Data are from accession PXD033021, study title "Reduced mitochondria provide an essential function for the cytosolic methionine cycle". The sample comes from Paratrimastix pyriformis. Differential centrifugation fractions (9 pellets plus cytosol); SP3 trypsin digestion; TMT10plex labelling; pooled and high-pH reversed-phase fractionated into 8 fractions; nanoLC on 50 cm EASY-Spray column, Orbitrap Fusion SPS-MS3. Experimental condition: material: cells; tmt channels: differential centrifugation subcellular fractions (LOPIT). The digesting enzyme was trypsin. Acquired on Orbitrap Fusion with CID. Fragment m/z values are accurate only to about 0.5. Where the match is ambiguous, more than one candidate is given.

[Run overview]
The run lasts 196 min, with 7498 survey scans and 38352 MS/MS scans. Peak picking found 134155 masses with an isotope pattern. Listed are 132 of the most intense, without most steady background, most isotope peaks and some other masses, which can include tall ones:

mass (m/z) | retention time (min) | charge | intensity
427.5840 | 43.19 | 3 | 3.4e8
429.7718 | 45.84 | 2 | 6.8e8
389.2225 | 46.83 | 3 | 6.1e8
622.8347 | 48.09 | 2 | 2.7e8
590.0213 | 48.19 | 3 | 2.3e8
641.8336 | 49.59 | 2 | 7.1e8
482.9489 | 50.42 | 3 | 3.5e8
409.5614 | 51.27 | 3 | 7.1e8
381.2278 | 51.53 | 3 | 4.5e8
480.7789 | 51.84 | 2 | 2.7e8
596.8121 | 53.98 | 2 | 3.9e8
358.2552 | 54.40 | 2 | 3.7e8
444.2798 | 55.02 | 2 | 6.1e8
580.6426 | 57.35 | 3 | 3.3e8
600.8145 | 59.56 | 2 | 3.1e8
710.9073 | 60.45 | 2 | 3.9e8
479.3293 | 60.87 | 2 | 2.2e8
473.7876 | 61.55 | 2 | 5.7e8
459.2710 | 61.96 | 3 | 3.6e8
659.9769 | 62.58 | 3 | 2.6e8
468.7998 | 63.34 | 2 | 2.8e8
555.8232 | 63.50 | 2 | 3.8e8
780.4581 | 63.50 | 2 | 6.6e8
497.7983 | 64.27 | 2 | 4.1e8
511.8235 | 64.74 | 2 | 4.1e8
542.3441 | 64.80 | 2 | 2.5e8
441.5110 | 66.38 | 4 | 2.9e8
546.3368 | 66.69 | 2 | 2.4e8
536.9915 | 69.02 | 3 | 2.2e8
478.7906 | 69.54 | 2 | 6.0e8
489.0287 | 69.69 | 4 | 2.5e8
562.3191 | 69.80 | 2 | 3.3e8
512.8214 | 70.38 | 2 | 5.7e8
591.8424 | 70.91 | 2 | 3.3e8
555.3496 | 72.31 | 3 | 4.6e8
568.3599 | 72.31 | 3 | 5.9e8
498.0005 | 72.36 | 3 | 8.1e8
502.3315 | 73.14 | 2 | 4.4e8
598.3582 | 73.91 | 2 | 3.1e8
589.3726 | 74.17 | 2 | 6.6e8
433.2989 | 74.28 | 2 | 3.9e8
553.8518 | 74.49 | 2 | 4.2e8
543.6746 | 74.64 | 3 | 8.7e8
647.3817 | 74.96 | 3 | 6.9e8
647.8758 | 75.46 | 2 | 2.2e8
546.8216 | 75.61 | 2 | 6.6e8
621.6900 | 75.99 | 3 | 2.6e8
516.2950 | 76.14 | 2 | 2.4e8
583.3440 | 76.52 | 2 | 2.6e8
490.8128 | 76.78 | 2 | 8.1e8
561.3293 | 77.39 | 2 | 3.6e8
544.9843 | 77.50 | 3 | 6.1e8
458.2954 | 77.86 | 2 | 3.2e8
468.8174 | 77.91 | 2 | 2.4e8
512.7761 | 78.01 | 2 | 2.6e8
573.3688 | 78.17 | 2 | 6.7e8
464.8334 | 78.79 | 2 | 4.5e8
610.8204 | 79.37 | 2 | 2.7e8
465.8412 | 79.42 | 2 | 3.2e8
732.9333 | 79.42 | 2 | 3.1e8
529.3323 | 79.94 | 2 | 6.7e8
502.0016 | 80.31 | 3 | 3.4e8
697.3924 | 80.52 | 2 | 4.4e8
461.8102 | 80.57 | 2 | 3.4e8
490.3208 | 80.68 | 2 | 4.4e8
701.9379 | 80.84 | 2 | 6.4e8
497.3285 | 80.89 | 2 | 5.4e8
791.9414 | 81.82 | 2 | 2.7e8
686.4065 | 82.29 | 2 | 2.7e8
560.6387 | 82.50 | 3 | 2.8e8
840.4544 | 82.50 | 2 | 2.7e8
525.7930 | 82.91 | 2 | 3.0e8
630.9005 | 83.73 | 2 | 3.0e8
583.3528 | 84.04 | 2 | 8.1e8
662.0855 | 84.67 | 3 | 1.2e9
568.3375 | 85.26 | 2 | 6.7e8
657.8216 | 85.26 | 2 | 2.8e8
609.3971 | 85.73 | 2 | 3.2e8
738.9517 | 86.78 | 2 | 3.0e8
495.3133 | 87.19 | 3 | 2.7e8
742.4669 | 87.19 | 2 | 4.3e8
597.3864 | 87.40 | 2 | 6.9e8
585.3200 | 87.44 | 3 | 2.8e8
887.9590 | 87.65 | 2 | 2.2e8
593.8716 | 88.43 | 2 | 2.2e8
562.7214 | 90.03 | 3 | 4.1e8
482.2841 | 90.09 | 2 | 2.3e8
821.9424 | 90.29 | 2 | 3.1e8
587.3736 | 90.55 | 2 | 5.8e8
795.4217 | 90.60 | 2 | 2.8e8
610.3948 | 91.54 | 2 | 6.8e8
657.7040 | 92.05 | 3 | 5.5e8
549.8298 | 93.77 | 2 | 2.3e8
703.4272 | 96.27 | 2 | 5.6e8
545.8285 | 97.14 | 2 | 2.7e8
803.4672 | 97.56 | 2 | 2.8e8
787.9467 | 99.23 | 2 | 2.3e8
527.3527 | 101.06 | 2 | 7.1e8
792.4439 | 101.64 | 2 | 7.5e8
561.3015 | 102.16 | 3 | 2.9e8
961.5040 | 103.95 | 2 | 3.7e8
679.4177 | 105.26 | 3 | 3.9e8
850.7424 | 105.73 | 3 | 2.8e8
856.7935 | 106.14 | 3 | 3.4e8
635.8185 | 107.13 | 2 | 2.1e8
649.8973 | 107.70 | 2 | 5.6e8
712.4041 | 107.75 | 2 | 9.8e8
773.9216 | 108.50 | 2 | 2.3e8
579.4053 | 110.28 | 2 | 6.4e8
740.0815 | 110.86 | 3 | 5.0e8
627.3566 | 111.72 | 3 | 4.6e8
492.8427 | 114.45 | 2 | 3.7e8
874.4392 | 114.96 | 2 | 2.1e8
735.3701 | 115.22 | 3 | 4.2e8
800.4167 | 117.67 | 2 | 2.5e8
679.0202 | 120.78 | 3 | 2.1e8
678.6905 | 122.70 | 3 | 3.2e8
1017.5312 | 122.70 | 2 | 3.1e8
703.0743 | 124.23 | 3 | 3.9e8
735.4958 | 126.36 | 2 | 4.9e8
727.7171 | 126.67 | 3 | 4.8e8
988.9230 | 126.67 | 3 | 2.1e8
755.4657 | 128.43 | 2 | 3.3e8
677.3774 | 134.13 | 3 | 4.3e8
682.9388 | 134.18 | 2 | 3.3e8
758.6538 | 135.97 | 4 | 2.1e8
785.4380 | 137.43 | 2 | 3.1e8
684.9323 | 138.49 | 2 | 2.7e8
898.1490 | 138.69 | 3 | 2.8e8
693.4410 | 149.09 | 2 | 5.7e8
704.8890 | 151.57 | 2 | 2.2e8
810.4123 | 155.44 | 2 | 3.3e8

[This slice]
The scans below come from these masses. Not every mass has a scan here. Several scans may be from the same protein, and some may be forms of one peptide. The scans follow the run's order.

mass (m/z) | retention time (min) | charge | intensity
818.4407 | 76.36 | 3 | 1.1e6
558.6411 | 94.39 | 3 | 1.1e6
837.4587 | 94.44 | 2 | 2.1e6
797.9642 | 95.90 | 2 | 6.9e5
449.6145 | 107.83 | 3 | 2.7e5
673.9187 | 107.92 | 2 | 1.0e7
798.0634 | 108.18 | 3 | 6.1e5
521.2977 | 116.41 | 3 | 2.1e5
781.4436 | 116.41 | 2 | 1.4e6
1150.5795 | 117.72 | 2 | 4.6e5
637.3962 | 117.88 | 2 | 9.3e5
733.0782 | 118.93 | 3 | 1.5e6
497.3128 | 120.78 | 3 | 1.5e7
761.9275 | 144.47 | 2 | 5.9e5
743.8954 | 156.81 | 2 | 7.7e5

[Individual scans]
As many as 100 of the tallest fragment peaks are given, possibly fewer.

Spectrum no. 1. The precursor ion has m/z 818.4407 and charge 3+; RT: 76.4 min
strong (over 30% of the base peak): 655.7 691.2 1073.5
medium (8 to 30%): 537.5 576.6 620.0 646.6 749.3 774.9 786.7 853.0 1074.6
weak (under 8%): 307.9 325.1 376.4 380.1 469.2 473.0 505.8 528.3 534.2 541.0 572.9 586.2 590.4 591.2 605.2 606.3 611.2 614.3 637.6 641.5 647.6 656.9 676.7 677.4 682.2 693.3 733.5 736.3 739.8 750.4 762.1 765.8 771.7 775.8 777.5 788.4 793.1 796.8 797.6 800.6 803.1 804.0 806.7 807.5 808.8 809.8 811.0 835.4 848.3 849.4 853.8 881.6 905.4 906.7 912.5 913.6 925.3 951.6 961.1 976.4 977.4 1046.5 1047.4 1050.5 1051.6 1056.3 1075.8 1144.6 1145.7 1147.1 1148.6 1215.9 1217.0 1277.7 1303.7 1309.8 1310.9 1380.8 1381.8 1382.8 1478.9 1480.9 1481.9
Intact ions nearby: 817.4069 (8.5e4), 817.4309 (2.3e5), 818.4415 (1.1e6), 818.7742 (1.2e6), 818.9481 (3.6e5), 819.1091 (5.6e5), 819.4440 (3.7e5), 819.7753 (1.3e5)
Rank 1: (tmt)-RIDGGLAPAASAAPAGVGSAGSGASR
Reliability: secure, 99%
From: Neuroblastoma-amplified sequence (PAPYR_3688, A0ABQ8UM75)
Ions assigned:
691.2 b13^2
1073.5 y13
655.7 b12^2
1074.6 y13 isotope
537.5 y13^2
749.3 y9
620.0 b11^2
774.9 b15^2
576.6 b10^2
853.0 b17^2
1381.8 b13 isotope
905.4 y11
1380.8 b13
1144.6 y14
750.4 y9 isotope
912.5 b7
1145.7 y14 isotope
572.9 y14^2
771.7 y19^2
534.2 y6
881.6 b18^2
541.0 b9^2
976.4 y12
605.2 y7
913.6 b7 isotope
977.4 y12 isotope
606.3 y7 isotope

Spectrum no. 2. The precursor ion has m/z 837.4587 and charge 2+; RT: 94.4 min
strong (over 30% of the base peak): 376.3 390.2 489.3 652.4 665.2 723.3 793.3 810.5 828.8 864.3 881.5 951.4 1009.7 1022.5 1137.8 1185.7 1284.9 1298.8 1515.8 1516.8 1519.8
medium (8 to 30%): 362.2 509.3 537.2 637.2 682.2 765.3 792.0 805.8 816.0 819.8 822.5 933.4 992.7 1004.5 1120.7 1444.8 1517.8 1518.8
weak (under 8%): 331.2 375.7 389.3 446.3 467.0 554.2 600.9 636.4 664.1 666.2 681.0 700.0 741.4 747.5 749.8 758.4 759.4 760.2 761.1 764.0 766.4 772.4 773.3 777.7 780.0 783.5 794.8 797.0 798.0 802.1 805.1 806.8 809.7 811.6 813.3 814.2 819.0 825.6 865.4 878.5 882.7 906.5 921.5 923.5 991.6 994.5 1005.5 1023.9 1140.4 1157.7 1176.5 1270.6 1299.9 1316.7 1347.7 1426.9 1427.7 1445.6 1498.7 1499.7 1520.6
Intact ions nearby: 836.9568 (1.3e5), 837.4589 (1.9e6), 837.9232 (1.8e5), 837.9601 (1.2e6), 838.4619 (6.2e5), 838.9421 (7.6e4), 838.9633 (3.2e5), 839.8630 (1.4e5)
Rank 1: (tmt)-C(cam)FQQASAYLK(tmt)
Reliability: secure, 99%
From: Uncharacterized protein (PAPYR_4412, A0ABQ8UPM6)
Ions assigned:
828.8 p-H2O^2
810.5 y5
1185.7 b8
793.3 b4
1284.9 y9
652.4 y3
1298.8 b9
376.3 y1
881.5 y6
665.2 b3
1009.7 y7
864.3 b5
489.3 y2
951.4 b6
1022.5 b7
723.3 y4
1137.8 y8
390.2 b1
537.2 b2
362.2 a1
765.3 a4
1004.5 b7-H2O
992.7 y7-NH3
1120.7 y8-NH3
509.3 a2
637.2 a3
933.4 b6-H2O
865.4 b5 isotope
991.6 y7-H2O
994.5 a7
811.6 y5 isotope
923.5 a6
1299.9 b9 isotope
666.2 b3 isotope

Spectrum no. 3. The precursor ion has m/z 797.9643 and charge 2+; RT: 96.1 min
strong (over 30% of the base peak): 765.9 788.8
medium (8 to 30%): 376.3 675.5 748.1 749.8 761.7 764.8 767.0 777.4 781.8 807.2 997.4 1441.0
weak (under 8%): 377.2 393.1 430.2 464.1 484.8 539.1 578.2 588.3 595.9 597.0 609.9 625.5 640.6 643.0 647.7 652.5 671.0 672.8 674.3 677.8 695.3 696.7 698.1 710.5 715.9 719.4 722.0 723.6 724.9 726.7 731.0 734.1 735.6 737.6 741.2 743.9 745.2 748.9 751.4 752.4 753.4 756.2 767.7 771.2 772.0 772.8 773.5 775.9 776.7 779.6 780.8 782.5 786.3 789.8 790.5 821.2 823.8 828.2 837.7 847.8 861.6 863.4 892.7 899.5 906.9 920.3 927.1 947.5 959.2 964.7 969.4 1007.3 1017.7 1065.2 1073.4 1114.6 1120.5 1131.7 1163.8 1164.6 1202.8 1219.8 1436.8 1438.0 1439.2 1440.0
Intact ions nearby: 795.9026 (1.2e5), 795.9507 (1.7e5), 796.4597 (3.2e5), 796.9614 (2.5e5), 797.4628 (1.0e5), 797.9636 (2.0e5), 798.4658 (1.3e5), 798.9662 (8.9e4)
Rank 1: (tmt)-YANGGDLSLVK(tmt)
Reliability: secure, 99%
From: Uncharacterized protein (PAPYR_4337, A0ABQ8UMB5)
Ions assigned:
376.3 y1
807.2 b6
675.5 y4
1114.6 y9-NH3
790.5 b6-NH3
1219.8 b10
1120.5 b9
1131.7 y9
588.3 y3
377.2 y1 isotope
674.3 b5-H2O
578.2 b3
1017.7 y8

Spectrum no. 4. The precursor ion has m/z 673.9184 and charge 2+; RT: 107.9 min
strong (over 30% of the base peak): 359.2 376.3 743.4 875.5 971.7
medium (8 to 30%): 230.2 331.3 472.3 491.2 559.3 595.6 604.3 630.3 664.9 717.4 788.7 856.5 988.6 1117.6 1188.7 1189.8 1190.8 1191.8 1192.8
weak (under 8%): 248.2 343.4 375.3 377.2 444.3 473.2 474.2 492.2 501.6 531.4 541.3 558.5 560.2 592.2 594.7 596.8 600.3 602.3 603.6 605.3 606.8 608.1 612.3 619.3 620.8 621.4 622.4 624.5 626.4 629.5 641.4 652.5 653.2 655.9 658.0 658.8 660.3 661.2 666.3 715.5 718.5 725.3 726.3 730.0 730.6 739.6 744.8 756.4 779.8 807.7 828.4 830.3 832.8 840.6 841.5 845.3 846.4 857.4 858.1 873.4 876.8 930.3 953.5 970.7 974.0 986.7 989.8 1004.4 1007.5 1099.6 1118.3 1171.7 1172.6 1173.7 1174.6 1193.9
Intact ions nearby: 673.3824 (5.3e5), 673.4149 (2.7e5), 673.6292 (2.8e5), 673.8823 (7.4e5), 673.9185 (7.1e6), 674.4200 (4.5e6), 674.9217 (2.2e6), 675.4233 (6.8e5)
Rank 1: (tmt)-ELSALIDK(tmt)
Reliability: secure, 99%
From: Uncharacterized protein (PAPYR_4412, A0ABQ8UPM6)
Ions assigned:
971.7 b7
376.3 y1
743.4 b5
359.2 b1 or y4^2
875.5 y6
988.6 y7
604.3 y3
491.2 y2
664.9 p-H2O^2
630.3 b4
856.5 b6
472.3 b2
717.4 y4
559.3 b3
331.3 a1
989.8 y7 isotope
612.3 b4-H2O
377.2 y1 isotope
444.3 a2
602.3 a4
970.7 y7-H2O
492.2 y2 isotope
605.3 y3 isotope
541.3 b3-H2O
560.2 b3 isotope
715.5 a5
953.5 b7-H2O
718.5 y4 isotope

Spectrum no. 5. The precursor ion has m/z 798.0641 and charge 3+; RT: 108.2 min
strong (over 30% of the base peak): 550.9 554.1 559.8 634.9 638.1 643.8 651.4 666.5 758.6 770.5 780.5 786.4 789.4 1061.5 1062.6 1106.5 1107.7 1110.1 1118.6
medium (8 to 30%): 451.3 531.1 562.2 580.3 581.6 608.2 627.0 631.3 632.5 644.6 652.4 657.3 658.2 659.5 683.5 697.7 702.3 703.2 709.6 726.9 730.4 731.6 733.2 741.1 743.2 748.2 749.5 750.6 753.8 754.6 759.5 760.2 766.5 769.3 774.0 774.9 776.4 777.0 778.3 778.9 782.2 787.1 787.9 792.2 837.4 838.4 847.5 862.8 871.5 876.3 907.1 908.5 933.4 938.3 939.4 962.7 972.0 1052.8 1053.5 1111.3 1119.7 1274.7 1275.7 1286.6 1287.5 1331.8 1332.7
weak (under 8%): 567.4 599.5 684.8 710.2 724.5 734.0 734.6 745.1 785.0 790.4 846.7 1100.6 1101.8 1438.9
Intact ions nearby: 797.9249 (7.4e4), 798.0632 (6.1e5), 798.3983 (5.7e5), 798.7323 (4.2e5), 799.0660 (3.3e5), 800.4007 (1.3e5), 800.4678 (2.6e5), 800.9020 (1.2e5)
Rank 1: (tmt)-TGGGEASSGQGPAPTAWAEYIR
Reliability: secure, 99%
From: 5'-nucleotidase (PAPYR_6480, A0ABQ8UFC8)
Ions assigned:
666.5 y12^2
638.1 y11^2
559.8 b11^2
1106.5 y9
1061.5 b10
1107.7 y9 isotope
651.4 y5
789.4 b7
1118.6 b11
643.8 b13^2
634.9 b13-H2O^2
1062.6 b10 isotope
758.6 y14^2
550.9 b11-H2O^2
702.3 b6
871.5 b17^2
876.3 b8
1274.7 y11
730.4 y13^2
837.4 y6
631.3 b5
908.5 y7
608.2 b12^2
1119.7 b11 isotope
1286.6 b13
907.1 b18^2
580.3 y4
1287.5 b13 isotope
451.3 y3
778.3 b16^2
933.4 b9
792.2 p-H2O^3
703.2 b6 isotope
652.4 y5 isotope
562.2 y4-H2O
790.4 b7 isotope
599.5 b12-H2O^2

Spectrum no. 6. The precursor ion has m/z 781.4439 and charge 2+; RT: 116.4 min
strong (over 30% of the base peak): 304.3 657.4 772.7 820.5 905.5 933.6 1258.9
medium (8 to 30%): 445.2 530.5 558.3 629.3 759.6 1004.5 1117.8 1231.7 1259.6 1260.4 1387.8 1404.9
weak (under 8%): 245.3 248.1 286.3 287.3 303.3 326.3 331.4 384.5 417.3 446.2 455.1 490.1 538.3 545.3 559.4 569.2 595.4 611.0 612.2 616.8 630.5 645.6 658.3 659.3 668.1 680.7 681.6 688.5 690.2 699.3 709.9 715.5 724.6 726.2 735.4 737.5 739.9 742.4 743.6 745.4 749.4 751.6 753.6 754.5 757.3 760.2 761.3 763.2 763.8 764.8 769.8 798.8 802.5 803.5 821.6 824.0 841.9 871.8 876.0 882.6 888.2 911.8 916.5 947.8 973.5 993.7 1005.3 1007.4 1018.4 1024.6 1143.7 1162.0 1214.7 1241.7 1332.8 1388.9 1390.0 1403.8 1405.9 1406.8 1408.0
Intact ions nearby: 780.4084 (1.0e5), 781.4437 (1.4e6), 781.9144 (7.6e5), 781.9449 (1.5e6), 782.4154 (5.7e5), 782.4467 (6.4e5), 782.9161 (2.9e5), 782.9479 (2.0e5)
Rank 1: (tmt)-TNLVYLPLDER
Reliability: secure, 99%
From: Uncharacterized protein (PAPYR_4337, A0ABQ8UMB5)
Ions assigned:
1258.9 b9
304.3 y2
933.6 b6
657.4 b4
820.5 b5
772.7 p-H2O^2
905.5 y7
629.3 y5
558.3 b3
1004.5 y8
1231.7 y10
445.2 b2
1387.8 b10
530.5 a3
1117.8 y9
742.4 y6
286.3 y2-H2O
331.4 b1
1143.7 b8
303.3 a1
1005.3 y8 isotope
1241.7 b9-NH3
916.5 b6-NH3
658.3 b4 isotope
803.5 b5-NH3
446.2 b2 isotope
1214.7 y10-NH3
802.5 b5-H2O
821.6 b5 isotope
559.4 b3 isotope
1388.9 b10 isotope

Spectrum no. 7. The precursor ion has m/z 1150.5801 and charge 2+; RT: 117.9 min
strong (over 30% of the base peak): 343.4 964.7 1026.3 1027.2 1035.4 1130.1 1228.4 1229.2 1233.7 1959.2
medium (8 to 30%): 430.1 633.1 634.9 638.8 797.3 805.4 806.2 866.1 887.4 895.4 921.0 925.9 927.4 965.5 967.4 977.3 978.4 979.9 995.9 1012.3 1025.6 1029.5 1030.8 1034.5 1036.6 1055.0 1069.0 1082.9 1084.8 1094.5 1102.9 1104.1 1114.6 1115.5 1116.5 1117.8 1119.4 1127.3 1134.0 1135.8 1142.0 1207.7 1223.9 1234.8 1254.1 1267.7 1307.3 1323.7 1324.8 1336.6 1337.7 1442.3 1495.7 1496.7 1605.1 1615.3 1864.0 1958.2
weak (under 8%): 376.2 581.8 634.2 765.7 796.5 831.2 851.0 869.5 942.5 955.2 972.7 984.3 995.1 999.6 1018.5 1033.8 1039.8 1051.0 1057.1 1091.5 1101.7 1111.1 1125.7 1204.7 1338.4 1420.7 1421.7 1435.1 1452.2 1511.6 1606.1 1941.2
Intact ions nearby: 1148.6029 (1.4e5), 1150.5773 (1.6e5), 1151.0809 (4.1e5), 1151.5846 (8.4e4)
Rank 1: (tmt)-IPSYDGDTEEPAYWAK(tmt)
Reliability: secure, 99%
From: Uncharacterized protein (PAPYR_4337, A0ABQ8UMB5)
Ions assigned:
964.7 y6
343.4 b1
1323.7 y9
1324.8 y9 isotope
977.3 b7
1495.7 y11
805.4 b5
806.2 b5 isotope
1207.7 b9
887.4 y13^2
978.4 b7 isotope
1336.6 b10
376.2 y1
796.5 y4
1421.7 y10-NH3
1420.7 y10-H2O
1204.7 y8-H2O

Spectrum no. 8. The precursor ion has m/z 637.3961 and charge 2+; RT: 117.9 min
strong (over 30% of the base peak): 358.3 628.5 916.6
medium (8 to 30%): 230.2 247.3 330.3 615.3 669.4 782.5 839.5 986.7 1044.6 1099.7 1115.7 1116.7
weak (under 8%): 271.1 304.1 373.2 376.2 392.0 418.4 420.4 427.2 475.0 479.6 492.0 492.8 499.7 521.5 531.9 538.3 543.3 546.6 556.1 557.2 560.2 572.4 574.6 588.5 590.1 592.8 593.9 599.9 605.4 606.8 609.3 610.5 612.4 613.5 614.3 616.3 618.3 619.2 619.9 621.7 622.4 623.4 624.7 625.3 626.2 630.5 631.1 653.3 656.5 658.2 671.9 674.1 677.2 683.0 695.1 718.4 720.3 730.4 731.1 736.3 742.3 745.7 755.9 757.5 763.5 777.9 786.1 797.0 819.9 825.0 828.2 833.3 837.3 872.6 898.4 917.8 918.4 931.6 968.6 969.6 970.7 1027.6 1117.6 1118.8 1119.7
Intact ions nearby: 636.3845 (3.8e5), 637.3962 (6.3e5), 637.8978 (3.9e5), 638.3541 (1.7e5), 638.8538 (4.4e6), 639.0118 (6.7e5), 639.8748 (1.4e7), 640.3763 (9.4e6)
Rank 1: (tmt)-QPTLLGFIR
Reliability: secure, 99%
From: Neuroblastoma-amplified sequence (PAPYR_3688, A0ABQ8UM75)
Ions assigned:
916.6 y8
358.3 b1
628.5 p-H2O^2
330.3 a1
839.5 b6
986.7 b7
782.5 b5
669.4 b4
1099.7 b8
917.8 y8 isotope
605.4 y5
969.6 b7-NH3
968.6 b7-H2O

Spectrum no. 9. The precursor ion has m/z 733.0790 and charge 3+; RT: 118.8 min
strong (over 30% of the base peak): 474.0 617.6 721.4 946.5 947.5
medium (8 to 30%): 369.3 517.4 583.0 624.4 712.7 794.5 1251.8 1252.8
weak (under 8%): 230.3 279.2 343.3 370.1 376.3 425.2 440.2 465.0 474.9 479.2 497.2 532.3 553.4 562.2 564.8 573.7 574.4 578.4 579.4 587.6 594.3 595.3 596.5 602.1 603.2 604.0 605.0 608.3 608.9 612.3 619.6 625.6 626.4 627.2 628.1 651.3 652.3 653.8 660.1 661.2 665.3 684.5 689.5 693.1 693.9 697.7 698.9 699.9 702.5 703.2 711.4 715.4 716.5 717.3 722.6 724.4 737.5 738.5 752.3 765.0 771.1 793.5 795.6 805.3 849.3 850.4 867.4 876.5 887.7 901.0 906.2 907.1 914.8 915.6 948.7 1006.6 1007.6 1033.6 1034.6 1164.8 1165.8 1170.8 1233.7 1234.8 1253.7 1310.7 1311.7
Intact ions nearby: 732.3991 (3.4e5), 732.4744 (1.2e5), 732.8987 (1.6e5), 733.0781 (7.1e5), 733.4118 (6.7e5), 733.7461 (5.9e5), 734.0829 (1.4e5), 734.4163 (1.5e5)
Rank 1: (tmt)-LPLALGPDGTSPPTGPQPPR
Reliability: secure, 99%
From: Neuroblastoma-amplified sequence (PAPYR_3688, A0ABQ8UM75)
Ions assigned:
474.0 y9^2
617.6 b11-H2O^2
946.5 y9
947.5 y9 isotope
1251.8 b11
1252.8 b11 isotope
369.3 y3
517.4 y10^2
794.5 b6
583.0 b10^2
624.4 b4
849.3 y8
737.5 b5
1033.6 y10
651.3 y6
795.6 b6 isotope
594.3 y5
1034.6 y10 isotope
850.4 y8 isotope
370.1 y3 isotope
553.4 b3
1164.8 b10
343.3 b1
625.6 b4 isotope
1006.6 b8
595.3 y5 isotope
440.2 b2
1007.6 b8 isotope
497.2 y4
752.3 y7

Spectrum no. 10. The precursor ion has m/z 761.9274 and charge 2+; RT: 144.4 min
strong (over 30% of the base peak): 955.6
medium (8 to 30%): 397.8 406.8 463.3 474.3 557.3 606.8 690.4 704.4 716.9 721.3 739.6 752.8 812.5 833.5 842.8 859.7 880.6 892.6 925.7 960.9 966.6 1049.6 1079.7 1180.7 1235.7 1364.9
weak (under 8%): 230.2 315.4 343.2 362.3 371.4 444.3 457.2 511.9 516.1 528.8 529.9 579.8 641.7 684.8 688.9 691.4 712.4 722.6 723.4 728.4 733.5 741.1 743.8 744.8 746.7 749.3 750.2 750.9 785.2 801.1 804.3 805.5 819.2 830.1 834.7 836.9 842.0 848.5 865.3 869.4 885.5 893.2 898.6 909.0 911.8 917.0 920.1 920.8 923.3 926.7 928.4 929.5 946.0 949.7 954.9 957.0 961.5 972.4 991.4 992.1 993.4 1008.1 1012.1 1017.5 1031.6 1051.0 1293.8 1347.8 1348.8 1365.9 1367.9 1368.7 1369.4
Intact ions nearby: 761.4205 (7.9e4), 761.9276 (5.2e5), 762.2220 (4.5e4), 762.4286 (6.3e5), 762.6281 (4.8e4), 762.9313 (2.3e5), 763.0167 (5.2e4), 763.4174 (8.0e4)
Rank 1: (tmt)-LTLFESEWLR
Reliability: secure, 99%
From: Xenotropic and polytropic retrovirus receptor 1 (PAPYR_7156, A0ABQ8UDK2)
Ions assigned:
557.3 b3
1180.7 y9
1049.6 b7
752.8 p-H2O^2
690.4 y5
966.6 y7
474.3 y3
833.5 b5
892.6 a6
1235.7 b8
704.4 b4
1079.7 y8
343.2 b1
1348.8 b9
444.3 b2
1031.6 b7-H2O
315.4 a1
805.5 a5
691.4 y5 isotope

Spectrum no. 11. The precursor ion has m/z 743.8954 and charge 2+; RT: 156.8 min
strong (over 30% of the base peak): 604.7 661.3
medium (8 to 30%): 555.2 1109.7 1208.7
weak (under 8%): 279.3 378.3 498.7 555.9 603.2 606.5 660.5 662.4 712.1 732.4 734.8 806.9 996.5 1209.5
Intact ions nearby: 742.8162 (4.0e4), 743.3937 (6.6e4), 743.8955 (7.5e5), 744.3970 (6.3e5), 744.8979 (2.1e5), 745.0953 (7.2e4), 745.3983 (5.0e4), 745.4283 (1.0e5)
Rank 1: (tmt)-TFTC(cam)QEIVLF
Reliability: probable, 90%
From: Uncharacterized protein (PAPYR_4412, A0ABQ8UPM6)
Ions assigned:
1208.7 b8
1109.7 b7
279.3 y2
734.8 p-H2O^2
996.5 b6
378.3 y3
1209.5 b8 isotope

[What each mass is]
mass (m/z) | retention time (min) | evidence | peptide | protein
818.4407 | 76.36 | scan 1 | (tmt)-RIDGGLAPAASAAPAGVGSAGSGASR | Neuroblastoma-amplified sequence (A0ABQ8UM75)
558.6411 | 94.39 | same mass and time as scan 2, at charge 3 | (tmt)-C(cam)FQQASAYLK(tmt) | Uncharacterized protein (A0ABQ8UPM6)
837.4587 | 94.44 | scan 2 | (tmt)-C(cam)FQQASAYLK(tmt) | Uncharacterized protein (A0ABQ8UPM6)
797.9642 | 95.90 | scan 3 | (tmt)-YANGGDLSLVK(tmt) | Uncharacterized protein (A0ABQ8UMB5)
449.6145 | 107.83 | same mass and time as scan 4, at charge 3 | (tmt)-ELSALIDK(tmt) | Uncharacterized protein (A0ABQ8UPM6)
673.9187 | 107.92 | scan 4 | (tmt)-ELSALIDK(tmt) | Uncharacterized protein (A0ABQ8UPM6)
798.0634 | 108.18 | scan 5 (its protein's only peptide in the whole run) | (tmt)-TGGGEASSGQGPAPTAWAEYIR | 5'-nucleotidase (A0ABQ8UFC8) (rests on one peptide)
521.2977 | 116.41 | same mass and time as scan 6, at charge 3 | (tmt)-TNLVYLPLDER | Uncharacterized protein (A0ABQ8UMB5)
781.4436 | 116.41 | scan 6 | (tmt)-TNLVYLPLDER | Uncharacterized protein (A0ABQ8UMB5)
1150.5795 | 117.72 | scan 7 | (tmt)-IPSYDGDTEEPAYWAK(tmt) | Uncharacterized protein (A0ABQ8UMB5)
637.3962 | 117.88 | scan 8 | (tmt)-QPTLLGFIR | Neuroblastoma-amplified sequence (A0ABQ8UM75)
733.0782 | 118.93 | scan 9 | (tmt)-LPLALGPDGTSPPTGPQPPR | Neuroblastoma-amplified sequence (A0ABQ8UM75)
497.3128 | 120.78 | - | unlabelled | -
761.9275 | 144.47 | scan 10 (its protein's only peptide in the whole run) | (tmt)-LTLFESEWLR | Xenotropic and polytropic retrovirus receptor 1 (A0ABQ8UDK2) (rests on one peptide)
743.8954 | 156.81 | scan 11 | (tmt)-TFTC(cam)QEIVLF | Uncharacterized protein (A0ABQ8UPM6)

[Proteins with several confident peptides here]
- Scans 1, 8 and 9: 3 peptides of Neuroblastoma-amplified sequence (PAPYR_3688, A0ABQ8UM75). These scans cover residues 758-766, 890-915 and 2830-2849 of its 3204 residues.
- Scans 2, 4 and 11: 3 peptides of Uncharacterized protein (PAPYR_4412, A0ABQ8UPM6). These scans cover residues 102-111, 128-137 and 320-327 of its 542 residues.
- Scans 3, 6 and 7: 3 peptides of Uncharacterized protein (PAPYR_4337, A0ABQ8UMB5). These scans cover residues 21-31, 138-153 and 420-430 of its 562 residues.